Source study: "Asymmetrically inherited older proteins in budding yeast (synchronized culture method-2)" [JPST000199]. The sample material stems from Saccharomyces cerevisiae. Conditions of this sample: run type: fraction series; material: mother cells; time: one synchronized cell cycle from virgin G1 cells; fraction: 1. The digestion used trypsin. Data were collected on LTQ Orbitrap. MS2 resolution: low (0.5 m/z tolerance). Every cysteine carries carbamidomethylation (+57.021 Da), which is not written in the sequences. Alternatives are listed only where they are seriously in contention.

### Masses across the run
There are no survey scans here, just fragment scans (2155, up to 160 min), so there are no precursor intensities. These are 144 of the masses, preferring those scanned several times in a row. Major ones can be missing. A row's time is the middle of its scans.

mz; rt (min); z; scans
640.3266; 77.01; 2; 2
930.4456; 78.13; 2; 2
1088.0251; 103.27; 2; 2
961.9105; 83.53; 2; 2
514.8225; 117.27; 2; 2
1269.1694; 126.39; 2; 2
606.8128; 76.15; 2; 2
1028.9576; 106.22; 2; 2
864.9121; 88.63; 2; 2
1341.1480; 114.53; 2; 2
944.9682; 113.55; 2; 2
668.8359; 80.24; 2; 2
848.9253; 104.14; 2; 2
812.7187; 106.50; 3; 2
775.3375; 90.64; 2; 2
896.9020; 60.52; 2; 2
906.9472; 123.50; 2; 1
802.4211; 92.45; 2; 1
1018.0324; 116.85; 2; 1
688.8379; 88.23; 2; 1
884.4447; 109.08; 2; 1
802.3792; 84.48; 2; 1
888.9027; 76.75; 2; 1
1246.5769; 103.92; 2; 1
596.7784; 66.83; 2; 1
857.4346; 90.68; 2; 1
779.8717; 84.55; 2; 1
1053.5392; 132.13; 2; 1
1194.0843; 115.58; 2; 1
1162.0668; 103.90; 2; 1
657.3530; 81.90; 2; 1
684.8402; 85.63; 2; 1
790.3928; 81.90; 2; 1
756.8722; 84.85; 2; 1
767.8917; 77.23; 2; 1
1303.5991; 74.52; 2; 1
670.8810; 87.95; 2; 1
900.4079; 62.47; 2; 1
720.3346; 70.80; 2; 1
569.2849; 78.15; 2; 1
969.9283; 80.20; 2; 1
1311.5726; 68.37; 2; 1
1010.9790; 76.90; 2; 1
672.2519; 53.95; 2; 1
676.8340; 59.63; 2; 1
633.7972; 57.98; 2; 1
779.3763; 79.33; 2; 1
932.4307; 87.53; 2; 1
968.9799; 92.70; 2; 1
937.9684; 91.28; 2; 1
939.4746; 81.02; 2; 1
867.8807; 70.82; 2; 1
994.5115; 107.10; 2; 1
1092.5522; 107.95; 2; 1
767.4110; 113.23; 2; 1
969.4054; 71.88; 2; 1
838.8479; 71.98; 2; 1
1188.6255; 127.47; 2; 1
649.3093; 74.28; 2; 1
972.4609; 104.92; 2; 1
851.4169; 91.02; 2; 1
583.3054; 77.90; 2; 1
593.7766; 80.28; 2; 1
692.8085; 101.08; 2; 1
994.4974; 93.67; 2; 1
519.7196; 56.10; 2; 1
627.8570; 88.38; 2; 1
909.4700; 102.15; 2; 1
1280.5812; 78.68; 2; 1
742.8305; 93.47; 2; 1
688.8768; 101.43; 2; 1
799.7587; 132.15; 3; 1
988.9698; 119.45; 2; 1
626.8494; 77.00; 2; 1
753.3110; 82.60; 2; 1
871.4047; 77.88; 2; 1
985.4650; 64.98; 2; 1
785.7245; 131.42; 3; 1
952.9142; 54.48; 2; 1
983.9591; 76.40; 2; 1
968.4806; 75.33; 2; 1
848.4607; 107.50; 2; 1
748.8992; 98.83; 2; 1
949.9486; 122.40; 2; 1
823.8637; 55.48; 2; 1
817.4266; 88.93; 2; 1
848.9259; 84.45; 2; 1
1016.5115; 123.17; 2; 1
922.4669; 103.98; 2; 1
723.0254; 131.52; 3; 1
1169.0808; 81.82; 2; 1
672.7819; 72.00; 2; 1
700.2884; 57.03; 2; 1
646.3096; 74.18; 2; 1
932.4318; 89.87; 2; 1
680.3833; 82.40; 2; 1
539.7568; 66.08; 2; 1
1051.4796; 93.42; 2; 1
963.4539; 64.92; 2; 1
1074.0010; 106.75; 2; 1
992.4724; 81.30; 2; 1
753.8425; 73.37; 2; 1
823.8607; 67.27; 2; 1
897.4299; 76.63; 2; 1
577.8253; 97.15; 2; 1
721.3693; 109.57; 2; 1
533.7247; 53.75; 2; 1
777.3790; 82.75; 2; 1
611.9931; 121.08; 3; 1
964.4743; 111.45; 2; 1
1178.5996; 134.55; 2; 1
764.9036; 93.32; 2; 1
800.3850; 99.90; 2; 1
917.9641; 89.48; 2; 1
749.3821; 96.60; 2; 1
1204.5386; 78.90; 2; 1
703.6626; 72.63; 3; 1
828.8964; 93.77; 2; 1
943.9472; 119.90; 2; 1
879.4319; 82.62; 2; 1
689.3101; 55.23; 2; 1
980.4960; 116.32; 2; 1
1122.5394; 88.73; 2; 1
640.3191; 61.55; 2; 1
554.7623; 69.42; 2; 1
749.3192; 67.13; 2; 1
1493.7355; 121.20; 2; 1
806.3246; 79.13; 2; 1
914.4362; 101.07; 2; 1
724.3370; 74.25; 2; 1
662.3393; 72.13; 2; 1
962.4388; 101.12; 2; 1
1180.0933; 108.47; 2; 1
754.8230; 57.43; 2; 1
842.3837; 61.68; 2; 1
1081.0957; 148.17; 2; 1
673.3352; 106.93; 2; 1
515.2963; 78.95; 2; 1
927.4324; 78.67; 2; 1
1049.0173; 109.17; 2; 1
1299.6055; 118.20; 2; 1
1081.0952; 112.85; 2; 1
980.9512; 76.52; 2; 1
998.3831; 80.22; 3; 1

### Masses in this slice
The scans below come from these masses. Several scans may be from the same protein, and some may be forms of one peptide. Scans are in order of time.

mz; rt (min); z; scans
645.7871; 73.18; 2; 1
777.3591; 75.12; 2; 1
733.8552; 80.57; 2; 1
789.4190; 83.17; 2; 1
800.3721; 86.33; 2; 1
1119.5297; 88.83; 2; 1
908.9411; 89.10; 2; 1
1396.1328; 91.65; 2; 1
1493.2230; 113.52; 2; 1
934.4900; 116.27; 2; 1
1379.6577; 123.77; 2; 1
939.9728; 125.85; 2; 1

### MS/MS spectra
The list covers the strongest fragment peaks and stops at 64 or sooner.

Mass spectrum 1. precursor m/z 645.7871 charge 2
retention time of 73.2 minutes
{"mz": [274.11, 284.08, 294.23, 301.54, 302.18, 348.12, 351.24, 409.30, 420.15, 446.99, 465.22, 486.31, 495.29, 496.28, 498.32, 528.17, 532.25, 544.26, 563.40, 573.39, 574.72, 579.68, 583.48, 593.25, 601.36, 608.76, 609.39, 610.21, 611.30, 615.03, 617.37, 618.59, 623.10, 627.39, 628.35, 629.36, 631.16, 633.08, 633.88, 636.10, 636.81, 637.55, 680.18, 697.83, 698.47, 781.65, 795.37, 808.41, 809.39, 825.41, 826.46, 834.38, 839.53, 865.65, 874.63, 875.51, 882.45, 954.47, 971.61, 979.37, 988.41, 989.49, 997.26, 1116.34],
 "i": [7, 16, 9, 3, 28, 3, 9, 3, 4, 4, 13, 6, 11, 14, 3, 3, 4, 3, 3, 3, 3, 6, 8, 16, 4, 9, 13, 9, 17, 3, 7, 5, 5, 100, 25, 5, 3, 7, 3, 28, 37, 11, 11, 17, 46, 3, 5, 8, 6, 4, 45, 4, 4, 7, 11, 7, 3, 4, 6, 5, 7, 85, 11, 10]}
Fragment annotation: 294.23 -> y2+; 409.30 -> y3+; 496.28 -> y4+; 611.30 -> y5+; 698.47 -> y6+; 826.46 -> y7+; 989.49 -> y8+; 495.29 -> y8++; 302.18 -> b2+; 465.22 -> b3+; 593.25 -> b4+; 680.18 -> b5+; 795.37 -> b6+; 882.45 -> b7+; 997.26 -> b8+; 808.41 -> y7-H2O+; 284.08 -> b2-H2O+; 979.37 -> b8-H2O+; 274.11 -> a2+; 636.81 -> precursor-H2O++
Shortlist:
1. DWYQSDSDLR(+6)	confident

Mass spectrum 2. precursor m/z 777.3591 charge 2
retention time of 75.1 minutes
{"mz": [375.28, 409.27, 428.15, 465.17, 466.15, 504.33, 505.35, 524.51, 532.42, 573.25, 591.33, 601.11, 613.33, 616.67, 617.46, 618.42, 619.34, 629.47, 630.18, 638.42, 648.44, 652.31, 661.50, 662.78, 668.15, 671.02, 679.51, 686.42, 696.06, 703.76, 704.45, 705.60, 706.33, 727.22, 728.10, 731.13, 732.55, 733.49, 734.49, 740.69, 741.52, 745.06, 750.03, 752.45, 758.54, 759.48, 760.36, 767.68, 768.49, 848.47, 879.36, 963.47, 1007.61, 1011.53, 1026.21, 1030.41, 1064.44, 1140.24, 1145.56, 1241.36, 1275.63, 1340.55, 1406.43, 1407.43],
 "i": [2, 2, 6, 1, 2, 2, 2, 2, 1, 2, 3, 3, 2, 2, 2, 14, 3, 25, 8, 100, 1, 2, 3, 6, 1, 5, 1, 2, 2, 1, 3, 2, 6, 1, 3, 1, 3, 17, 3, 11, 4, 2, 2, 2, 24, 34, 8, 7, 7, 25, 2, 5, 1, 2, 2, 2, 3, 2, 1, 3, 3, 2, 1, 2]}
Fragment annotation: 409.27 -> y3+; 652.31 -> y5+; 848.47 -> y7+; 963.47 -> y8+; 1064.44 -> y9+; 1275.63 -> y11+; 638.42 -> y11++; 591.33 -> b5+; 706.33 -> b6+; 733.49 -> y6-H2O+; 629.47 -> y11-H2O++; 573.25 -> b5-H2O+; 768.49 -> precursor-H2O++; 734.49 -> y6-H2O+ 13C
Shortlist:
1. YDPNTDPVQDYVK	confident

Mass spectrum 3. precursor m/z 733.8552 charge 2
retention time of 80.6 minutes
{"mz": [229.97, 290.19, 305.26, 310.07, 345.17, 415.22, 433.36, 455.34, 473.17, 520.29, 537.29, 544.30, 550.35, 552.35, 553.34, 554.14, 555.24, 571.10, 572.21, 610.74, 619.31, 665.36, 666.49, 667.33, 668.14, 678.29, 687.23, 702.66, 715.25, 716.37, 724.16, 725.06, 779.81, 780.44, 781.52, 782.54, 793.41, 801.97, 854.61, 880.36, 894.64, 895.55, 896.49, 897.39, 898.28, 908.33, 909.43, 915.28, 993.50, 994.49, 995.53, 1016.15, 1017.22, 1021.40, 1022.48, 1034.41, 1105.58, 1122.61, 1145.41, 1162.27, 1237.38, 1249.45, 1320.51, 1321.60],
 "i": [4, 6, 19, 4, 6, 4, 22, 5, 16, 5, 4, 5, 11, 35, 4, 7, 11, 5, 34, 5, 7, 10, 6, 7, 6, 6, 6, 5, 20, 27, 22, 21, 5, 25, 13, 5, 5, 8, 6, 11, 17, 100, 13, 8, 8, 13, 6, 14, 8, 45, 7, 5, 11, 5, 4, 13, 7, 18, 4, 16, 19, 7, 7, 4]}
Fragment annotation: 552.35 -> y5+; 665.36 -> y6+; 780.44 -> y7+; 895.55 -> y8+; 994.49 -> y9+; 1122.61 -> y10+; 619.31 -> y11++; 229.97 -> b2+; 345.17 -> b3+; 473.17 -> b4+; 572.21 -> b5+; 687.23 -> b6+; 915.28 -> b8+; 1105.58 -> y10-NH3+; 554.14 -> b5-H2O+; 555.24 -> b5-NH3+; 898.28 -> b8-NH3+; 544.30 -> a5+; 553.34 -> y5+ 13C; 781.52 -> y7+ 13C; 896.49 -> y8+ 13C; 995.53 -> y9+ 13C
Shortlist:
1. NDDQVDDILQSAK(+6)	confident

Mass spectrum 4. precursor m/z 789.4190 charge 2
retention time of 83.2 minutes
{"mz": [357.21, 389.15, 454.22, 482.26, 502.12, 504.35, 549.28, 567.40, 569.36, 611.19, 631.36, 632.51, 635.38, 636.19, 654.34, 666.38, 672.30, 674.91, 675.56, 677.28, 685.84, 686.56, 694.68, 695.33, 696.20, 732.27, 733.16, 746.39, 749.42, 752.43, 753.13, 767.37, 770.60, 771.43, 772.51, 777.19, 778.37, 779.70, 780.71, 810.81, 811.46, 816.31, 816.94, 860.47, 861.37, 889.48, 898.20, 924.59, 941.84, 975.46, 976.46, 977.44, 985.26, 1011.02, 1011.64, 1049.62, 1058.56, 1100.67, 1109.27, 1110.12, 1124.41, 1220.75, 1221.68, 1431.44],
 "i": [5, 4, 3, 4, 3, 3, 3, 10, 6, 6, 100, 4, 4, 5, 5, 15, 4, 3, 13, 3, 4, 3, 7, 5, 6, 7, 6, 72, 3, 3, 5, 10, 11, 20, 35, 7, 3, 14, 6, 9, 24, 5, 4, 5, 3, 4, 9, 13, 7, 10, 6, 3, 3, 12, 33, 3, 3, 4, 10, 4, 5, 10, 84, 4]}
Fragment annotation: 811.46 -> y7+; 924.59 -> y8+; 1011.64 -> y9+; 1221.68 -> y11+; 675.56 -> y12++; 357.21 -> b3+; 454.22 -> b4+; 654.34 -> b6+; 767.37 -> b7+; 666.38 -> y12-H2O++; 749.42 -> b7-H2O+; 567.40 -> y5+ or b5+
Shortlist:
1. IDQPISIDETELAK(+6)	confident

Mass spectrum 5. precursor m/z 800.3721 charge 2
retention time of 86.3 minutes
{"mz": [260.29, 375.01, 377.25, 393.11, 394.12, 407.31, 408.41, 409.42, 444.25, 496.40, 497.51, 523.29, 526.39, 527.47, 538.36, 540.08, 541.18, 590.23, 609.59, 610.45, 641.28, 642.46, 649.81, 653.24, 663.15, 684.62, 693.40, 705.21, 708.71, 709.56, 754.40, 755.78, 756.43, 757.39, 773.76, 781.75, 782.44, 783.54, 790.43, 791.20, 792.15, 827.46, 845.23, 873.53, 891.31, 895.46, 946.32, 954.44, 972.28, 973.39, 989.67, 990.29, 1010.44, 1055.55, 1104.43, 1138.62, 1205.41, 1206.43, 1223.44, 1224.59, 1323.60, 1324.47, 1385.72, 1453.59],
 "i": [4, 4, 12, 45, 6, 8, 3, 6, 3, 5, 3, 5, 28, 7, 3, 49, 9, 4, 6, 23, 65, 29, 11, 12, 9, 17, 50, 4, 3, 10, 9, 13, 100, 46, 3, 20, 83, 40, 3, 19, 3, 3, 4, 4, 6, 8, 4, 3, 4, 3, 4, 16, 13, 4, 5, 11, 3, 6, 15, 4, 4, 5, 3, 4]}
Fragment annotation: 496.40 -> y4+; 610.45 -> y5+; 709.56 -> y6+; 895.46 -> y7+; 1010.44 -> y8+; 1138.62 -> y9+; 649.81 -> y10++; 1385.72 -> y11+; 693.40 -> y11++; 590.23 -> b5+; 705.21 -> b6+; 891.31 -> b7+; 990.29 -> b8+; 1104.43 -> b9+; 684.62 -> y11-H2O++; 444.25 -> b4-H2O+; 873.53 -> b7-H2O+; 972.28 -> b8-H2O+; 791.20 -> precursor-H2O++
Shortlist:
1. DVSCQDWVNLTEK(+6)	confident

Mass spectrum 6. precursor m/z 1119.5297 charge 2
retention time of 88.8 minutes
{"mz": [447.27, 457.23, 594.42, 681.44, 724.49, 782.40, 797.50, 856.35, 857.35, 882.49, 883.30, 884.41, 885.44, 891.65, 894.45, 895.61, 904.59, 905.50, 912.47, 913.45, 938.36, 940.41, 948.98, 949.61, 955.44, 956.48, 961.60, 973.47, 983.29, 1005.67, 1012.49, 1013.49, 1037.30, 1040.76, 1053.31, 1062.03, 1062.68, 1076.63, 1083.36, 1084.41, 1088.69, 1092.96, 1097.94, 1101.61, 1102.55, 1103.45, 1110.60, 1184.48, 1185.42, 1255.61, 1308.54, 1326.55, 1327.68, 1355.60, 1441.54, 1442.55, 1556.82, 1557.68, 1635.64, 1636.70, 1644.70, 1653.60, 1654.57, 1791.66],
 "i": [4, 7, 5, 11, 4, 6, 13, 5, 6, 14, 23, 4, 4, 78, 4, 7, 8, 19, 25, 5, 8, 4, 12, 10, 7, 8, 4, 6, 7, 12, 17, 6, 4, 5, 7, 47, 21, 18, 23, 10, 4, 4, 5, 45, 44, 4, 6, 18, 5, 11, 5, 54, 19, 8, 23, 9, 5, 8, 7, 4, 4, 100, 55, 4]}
Fragment annotation: 447.27 -> y4+; 594.42 -> y5+; 681.44 -> y6+; 782.40 -> y7+; 883.30 -> y8+; 1012.49 -> y9+; 1083.36 -> y10+; 1184.48 -> y11+; 1255.61 -> y12+; 1326.55 -> y13+; 1441.54 -> y14+; 1556.82 -> y15+; 1653.60 -> y16+; 891.65 -> y17++; 948.98 -> y18++; 1005.67 -> y19++; 1062.03 -> y20++; 457.23 -> b4+; 797.50 -> b7+; 912.47 -> b8+; 983.29 -> b9+; 1355.60 -> b13+; 1557.68 -> b15+; 1644.70 -> b16+; 1791.66 -> b17+; 1308.54 -> y13-H2O+; 1635.64 -> y16-H2O+; 882.49 -> y17-H2O++; 894.45 -> b8-H2O+; 955.44 -> a9+; 1110.60 -> precursor-H2O++; 913.45 -> b8+ 13C; 1013.49 -> y9+ 13C; 1084.41 -> y10+ 13C; 1185.42 -> y11+ 13C; 1327.68 -> y13+ 13C; 1442.55 -> y14+ 13C; 1654.57 -> y16+ 13C
Shortlist:
1. DLIDKPDDAATAETTSFGWGK	confident

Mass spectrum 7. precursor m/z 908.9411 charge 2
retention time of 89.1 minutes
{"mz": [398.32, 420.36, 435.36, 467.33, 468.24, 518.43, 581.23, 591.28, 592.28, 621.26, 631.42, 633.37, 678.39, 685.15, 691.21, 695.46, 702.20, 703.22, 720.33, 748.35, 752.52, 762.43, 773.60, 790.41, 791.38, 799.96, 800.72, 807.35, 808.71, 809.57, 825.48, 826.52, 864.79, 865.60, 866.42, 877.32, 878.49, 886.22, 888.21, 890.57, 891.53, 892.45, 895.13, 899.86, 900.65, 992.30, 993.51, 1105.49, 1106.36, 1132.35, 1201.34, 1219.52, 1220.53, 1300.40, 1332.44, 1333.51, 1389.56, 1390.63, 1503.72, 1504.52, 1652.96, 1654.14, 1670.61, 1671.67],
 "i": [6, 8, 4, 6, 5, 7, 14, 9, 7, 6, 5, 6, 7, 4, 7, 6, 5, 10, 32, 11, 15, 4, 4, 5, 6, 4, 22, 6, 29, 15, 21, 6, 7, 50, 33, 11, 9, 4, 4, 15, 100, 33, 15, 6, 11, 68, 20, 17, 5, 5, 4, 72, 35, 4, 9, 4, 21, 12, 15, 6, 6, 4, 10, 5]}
Fragment annotation: 518.43 -> y4+; 633.37 -> y5+; 748.35 -> y6+; 877.32 -> y7+; 992.30 -> y8+; 1105.49 -> y9+; 1219.52 -> y10+; 1332.44 -> y11+; 1389.56 -> y12+; 1503.72 -> y13+; 752.52 -> y13++; 865.60 -> y15++; 825.48 -> b8+; 799.96 -> y14-H2O++; 467.33 -> b5-H2O+; 581.23 -> b6-NH3+; 807.35 -> b8-H2O+; 899.86 -> precursor-H2O++; 826.52 -> b8+ 13C; 1106.36 -> y9+ 13C; 1220.53 -> y10+ 13C; 1333.51 -> y11+ 13C; 1390.63 -> y12+ 13C; 1504.52 -> y13+ 13C
Shortlist:
1. SIINGINIDEDDEEIK	confident

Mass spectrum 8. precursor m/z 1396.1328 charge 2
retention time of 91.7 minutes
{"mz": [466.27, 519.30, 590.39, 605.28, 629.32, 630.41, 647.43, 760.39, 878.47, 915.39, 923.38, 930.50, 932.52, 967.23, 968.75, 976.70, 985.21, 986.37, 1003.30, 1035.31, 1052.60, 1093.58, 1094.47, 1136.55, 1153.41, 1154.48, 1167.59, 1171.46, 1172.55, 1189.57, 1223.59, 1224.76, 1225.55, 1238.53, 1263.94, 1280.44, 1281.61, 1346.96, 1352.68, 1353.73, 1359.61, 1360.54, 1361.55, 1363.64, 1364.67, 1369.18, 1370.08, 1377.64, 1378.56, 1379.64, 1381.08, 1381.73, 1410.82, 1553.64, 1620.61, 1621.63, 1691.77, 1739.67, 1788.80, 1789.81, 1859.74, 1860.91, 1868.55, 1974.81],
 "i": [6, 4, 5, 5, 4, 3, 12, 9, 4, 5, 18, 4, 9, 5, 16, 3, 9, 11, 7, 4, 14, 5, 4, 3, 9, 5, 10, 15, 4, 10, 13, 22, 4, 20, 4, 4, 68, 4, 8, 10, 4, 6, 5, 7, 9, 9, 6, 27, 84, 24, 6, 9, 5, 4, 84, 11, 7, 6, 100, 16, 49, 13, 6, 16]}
Fragment annotation: 519.30 -> y4+; 647.43 -> y5+; 760.39 -> y6+; 923.38 -> y7+; 1052.60 -> y8+; 1167.59 -> y9+; 1238.53 -> y10+; 1353.73 -> y11+; 1620.61 -> y14+; 1691.77 -> y15+; 1788.80 -> y16+; 1859.74 -> y17+; 930.50 -> y17++; 1974.81 -> y18+; 1189.57 -> y22++; 1281.61 -> y24++; 932.52 -> b9+; 1003.30 -> b10+; 1171.46 -> b12+; 1381.73 -> b14+; 1553.64 -> b16+; 1739.67 -> b18+; 629.32 -> y5-H2O+; 1035.31 -> y8-NH3+; 915.39 -> b9-NH3+; 985.21 -> b10-H2O+; 986.37 -> b10-NH3+; 1153.41 -> b12-H2O+; 1363.64 -> b14-H2O+; 1364.67 -> b14-NH3+; 1172.55 -> b12+ 13C; 1621.63 -> y14+ 13C; 1789.81 -> y16+ 13C; 1860.91 -> y17+ 13C
Shortlist:
1. NDIANSTTDAPAPIGDADEYIQNETR	confident

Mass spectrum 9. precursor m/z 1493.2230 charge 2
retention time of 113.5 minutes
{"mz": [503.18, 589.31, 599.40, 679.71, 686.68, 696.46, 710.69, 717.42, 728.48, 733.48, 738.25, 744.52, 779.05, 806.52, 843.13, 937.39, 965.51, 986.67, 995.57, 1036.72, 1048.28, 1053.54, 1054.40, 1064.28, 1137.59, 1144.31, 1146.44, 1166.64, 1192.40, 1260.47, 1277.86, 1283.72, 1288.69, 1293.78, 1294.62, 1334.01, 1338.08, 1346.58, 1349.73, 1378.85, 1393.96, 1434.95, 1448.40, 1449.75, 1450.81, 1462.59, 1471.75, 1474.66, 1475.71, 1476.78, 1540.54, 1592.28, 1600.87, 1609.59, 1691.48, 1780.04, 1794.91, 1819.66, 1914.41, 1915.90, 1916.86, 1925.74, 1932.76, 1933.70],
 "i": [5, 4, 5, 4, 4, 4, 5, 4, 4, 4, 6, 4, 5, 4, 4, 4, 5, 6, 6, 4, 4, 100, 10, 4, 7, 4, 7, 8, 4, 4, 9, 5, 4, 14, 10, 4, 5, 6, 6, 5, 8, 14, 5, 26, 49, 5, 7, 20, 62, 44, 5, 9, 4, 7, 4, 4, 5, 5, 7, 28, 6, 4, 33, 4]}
Fragment annotation: 599.40 -> y5+; 728.48 -> y6+; 1053.54 -> y9+; 1166.64 -> y10+; 717.42 -> b7+; 1064.28 -> b10+; 1192.40 -> b11+; 1819.66 -> b17+; 1932.76 -> b18+; 1288.69 -> b12-NH3+; 1474.66 -> b14-NH3+; 1915.90 -> b18-NH3+; 1054.40 -> y9+ 13C; 1916.86 -> b18-NH3+ 13C; 1933.70 -> b18+ 13C
Shortlist:
1. DSQSANNYALQLADTVQIPLDETEPPR	probable

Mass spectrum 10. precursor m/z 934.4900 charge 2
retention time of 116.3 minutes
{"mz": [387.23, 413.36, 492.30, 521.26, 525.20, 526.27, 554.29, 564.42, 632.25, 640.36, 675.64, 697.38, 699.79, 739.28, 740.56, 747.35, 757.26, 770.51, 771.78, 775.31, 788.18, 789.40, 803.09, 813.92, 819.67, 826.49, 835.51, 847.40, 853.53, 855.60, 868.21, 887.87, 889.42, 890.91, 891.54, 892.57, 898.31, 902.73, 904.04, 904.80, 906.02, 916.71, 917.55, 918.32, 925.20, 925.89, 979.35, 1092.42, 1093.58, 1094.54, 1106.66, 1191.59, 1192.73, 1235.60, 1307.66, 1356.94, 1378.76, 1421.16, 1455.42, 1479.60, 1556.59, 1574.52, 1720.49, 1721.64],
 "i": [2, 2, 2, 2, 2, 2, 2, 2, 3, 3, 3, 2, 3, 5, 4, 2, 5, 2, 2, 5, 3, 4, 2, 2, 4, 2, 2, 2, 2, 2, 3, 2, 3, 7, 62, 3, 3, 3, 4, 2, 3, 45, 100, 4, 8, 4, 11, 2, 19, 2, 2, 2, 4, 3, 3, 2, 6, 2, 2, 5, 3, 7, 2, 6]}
Fragment annotation: 413.36 -> y3+; 640.36 -> y5+; 979.35 -> y8+; 1093.58 -> y9+; 1192.73 -> y10+; 1307.66 -> y11+; 1378.76 -> y12+; 740.56 -> y13++; 775.31 -> b8+; 889.42 -> b9+; 757.26 -> b8-H2O+; 747.35 -> a8+; 1094.54 -> y9+ 13C
Shortlist:
1. DSSVTADVNPIENILFK(+6)	confident

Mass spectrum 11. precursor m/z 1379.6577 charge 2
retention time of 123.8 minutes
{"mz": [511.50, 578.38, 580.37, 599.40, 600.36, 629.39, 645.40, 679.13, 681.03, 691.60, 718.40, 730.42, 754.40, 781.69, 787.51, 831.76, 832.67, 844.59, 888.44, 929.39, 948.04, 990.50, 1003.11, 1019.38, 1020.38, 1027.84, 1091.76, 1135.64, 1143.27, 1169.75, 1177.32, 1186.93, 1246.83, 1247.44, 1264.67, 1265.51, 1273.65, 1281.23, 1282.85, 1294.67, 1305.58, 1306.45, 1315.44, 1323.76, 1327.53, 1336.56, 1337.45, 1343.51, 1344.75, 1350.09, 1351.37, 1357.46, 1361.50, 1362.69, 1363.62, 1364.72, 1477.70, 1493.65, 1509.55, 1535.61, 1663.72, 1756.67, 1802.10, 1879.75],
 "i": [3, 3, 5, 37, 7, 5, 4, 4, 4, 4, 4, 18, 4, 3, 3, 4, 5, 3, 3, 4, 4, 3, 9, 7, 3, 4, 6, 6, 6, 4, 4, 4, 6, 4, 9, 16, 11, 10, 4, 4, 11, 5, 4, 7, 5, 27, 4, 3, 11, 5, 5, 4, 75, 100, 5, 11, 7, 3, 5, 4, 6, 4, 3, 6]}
Fragment annotation: 1135.64 -> y10+; 1364.72 -> y12+; 1477.70 -> y13+; 1663.72 -> y14+; 1879.75 -> y16+; 1265.51 -> y22++; 645.40 -> b6+; 1281.23 -> b11+; 1509.55 -> b13+; 718.40 -> y6-H2O+; 730.42 -> y13-H2O++
Shortlist:
1. DIPATFFSSEWIDNDNGLMPVEVR(+6)	likely

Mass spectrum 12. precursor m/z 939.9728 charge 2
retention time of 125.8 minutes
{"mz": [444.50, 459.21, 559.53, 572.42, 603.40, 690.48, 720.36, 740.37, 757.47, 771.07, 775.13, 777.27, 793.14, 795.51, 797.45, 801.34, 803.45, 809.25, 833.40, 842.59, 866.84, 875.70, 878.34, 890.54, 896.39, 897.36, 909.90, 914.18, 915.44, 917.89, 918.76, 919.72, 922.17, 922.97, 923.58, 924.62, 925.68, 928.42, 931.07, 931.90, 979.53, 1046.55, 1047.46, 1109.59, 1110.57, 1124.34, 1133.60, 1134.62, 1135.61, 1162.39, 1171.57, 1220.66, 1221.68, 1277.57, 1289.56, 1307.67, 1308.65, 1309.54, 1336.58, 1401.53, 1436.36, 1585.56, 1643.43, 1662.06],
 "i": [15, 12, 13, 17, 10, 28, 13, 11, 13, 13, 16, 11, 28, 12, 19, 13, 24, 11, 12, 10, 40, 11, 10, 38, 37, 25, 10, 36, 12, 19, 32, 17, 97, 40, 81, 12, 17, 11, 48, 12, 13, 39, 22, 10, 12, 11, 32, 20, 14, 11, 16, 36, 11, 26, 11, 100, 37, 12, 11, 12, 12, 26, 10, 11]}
Fragment annotation: 690.48 -> y6+; 803.45 -> y7+; 890.54 -> y8+; 1046.55 -> y10+; 1133.60 -> y11+; 1220.66 -> y12+; 1307.67 -> y13+; 459.21 -> b4+; 833.40 -> b8+; 1171.57 -> b12-H2O+; 931.07 -> precursor-H2O++; 1047.46 -> y10+ 13C; 1134.62 -> y11+ 13C; 1221.68 -> y12+ 13C; 1308.65 -> y13+ 13C
Shortlist:
1. LDDDISSSVGSIMDLLAK	confident

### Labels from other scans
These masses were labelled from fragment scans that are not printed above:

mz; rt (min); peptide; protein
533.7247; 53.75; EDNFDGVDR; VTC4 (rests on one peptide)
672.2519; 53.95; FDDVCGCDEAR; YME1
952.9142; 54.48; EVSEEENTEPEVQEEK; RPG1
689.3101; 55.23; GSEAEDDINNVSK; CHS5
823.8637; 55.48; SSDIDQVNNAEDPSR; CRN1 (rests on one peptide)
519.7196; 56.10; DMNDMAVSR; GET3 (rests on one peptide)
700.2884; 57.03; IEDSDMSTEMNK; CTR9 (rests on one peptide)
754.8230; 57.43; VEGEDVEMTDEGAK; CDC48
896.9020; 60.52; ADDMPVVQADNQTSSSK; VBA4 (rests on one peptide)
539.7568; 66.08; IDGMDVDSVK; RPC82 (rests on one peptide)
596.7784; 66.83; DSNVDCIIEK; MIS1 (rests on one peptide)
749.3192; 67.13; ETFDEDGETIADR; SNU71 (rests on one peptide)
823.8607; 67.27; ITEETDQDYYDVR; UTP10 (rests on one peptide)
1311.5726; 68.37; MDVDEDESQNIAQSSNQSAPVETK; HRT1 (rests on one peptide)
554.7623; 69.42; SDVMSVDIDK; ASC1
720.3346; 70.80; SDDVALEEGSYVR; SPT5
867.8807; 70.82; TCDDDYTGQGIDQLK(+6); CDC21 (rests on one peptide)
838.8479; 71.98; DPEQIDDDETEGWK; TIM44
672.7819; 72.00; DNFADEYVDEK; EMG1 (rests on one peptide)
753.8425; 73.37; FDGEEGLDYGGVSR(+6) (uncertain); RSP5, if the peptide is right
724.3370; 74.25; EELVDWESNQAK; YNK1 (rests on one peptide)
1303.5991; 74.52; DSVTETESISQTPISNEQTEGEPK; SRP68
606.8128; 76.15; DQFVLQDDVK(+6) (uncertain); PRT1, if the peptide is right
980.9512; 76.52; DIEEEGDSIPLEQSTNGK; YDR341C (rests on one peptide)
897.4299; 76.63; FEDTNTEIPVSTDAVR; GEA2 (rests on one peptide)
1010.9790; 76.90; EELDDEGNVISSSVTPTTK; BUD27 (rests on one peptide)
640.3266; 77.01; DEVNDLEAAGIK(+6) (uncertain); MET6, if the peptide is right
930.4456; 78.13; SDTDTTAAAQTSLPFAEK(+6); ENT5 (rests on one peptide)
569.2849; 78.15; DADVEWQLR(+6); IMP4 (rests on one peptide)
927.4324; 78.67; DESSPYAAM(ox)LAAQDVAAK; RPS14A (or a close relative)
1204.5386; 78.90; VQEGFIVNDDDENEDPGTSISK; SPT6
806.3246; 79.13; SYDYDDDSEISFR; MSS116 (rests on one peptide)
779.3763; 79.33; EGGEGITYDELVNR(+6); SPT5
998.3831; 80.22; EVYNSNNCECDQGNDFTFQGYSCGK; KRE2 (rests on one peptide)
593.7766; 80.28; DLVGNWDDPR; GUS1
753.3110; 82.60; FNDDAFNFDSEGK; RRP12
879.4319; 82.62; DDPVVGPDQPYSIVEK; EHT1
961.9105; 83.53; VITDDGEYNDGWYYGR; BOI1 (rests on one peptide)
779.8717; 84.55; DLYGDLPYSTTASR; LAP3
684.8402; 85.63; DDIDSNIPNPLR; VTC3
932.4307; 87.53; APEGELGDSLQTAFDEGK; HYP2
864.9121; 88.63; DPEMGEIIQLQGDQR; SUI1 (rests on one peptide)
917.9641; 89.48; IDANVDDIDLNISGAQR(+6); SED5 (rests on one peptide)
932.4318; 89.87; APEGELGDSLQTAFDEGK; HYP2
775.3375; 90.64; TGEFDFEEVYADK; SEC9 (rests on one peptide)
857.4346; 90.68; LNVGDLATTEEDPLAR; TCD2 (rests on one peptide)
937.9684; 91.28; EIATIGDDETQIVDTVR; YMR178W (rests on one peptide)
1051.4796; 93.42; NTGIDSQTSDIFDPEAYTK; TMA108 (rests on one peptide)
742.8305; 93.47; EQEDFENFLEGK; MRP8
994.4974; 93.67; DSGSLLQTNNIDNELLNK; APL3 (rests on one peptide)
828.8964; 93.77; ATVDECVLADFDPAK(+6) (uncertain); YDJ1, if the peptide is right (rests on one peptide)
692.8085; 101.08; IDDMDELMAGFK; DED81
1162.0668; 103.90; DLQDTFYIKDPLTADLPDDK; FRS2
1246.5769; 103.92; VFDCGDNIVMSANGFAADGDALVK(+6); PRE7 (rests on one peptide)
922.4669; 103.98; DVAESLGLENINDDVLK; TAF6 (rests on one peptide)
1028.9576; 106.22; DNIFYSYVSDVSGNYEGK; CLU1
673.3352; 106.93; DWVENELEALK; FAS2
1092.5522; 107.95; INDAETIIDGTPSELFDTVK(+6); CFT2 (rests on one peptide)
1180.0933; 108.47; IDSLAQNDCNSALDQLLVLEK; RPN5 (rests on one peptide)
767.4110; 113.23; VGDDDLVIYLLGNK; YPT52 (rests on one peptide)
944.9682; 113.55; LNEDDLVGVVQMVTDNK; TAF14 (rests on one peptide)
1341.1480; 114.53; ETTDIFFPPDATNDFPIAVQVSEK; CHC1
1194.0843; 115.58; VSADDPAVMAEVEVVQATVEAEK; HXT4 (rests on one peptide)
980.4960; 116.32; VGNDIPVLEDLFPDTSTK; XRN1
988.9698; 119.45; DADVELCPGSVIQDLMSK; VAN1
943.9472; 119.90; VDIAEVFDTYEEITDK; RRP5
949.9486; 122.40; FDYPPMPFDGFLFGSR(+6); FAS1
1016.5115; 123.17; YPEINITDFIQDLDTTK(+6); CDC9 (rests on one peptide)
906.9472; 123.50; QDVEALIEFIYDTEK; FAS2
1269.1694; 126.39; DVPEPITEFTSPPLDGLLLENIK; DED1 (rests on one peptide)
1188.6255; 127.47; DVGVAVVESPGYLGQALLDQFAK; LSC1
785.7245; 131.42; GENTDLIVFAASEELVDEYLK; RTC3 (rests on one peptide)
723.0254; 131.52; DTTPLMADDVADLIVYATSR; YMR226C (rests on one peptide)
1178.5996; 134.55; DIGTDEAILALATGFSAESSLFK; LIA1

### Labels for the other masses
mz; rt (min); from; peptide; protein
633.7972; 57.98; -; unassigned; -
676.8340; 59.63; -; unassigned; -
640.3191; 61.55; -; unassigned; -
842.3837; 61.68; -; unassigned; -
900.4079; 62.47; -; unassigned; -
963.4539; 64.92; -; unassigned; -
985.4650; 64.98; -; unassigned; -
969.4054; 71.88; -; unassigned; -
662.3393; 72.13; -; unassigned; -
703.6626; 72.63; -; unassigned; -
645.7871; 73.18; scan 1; DWYQSDSDLR(+6); NUP157
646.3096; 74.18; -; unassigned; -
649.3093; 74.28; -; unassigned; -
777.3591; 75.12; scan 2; YDPNTDPVQDYVK; NUP157
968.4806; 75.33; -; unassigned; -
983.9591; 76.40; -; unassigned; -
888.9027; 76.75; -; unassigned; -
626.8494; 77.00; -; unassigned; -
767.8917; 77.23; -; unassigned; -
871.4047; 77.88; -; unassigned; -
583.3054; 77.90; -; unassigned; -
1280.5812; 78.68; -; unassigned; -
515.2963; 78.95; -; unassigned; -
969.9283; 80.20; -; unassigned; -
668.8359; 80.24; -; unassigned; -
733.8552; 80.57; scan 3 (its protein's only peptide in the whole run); NDDQVDDILQSAK(+6); BUD23 (rests on one peptide)
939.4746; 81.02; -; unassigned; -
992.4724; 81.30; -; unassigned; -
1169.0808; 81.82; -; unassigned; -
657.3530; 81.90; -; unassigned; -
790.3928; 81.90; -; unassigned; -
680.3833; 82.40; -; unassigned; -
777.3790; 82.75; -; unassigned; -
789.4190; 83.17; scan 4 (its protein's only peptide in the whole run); IDQPISIDETELAK(+6); PEP3 (rests on one peptide)
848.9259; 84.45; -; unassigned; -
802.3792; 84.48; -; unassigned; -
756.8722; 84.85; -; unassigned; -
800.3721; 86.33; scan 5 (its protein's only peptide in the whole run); DVSCQDWVNLTEK(+6); TPS2 (rests on one peptide)
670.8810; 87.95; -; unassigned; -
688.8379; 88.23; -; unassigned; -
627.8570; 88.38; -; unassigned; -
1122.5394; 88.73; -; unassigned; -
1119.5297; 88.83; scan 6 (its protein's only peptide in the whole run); DLIDKPDDAATAETTSFGWGK; PGA2 (rests on one peptide)
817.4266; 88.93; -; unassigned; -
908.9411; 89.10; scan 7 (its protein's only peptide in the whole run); SIINGINIDEDDEEIK; YPD1 (rests on one peptide)
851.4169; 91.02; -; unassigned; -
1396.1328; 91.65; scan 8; NDIANSTTDAPAPIGDADEYIQNETR; GOS1
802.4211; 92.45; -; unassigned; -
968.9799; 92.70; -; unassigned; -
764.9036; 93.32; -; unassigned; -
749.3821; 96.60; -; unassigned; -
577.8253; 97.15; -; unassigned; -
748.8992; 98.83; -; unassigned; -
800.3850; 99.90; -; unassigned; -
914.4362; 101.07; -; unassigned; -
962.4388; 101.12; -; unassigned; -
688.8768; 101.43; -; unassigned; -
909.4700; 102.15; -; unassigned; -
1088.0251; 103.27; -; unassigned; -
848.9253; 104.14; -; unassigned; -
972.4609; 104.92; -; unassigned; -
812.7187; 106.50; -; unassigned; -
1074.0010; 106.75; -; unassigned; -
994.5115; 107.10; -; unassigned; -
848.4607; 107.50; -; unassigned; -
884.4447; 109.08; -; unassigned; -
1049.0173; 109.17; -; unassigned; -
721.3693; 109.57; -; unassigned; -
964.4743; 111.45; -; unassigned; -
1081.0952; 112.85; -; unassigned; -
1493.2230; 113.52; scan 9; DSQSANNYALQLADTVQIPLDETEPPR; SPT16
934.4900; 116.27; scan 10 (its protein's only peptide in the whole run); DSSVTADVNPIENILFK(+6); BEM4 (rests on one peptide)
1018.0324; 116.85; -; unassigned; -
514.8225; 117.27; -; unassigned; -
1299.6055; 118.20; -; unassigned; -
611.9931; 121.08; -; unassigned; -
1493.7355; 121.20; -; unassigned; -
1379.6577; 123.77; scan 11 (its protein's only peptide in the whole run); DIPATFFSSEWIDNDNGLMPVEVR(+6) (uncertain); PSG1, if the peptide is right (rests on one peptide)
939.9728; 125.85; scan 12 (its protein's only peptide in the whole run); LDDDISSSVGSIMDLLAK; MOT1 (rests on one peptide)
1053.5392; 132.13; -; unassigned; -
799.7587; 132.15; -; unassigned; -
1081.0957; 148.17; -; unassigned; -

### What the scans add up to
- Scans 1 and 2: 2 peptides of Nucleoporin NUP157 (NUP157, P40064). These scans cover residues 1349-1358 and 1372-1384 of its 1391 residues.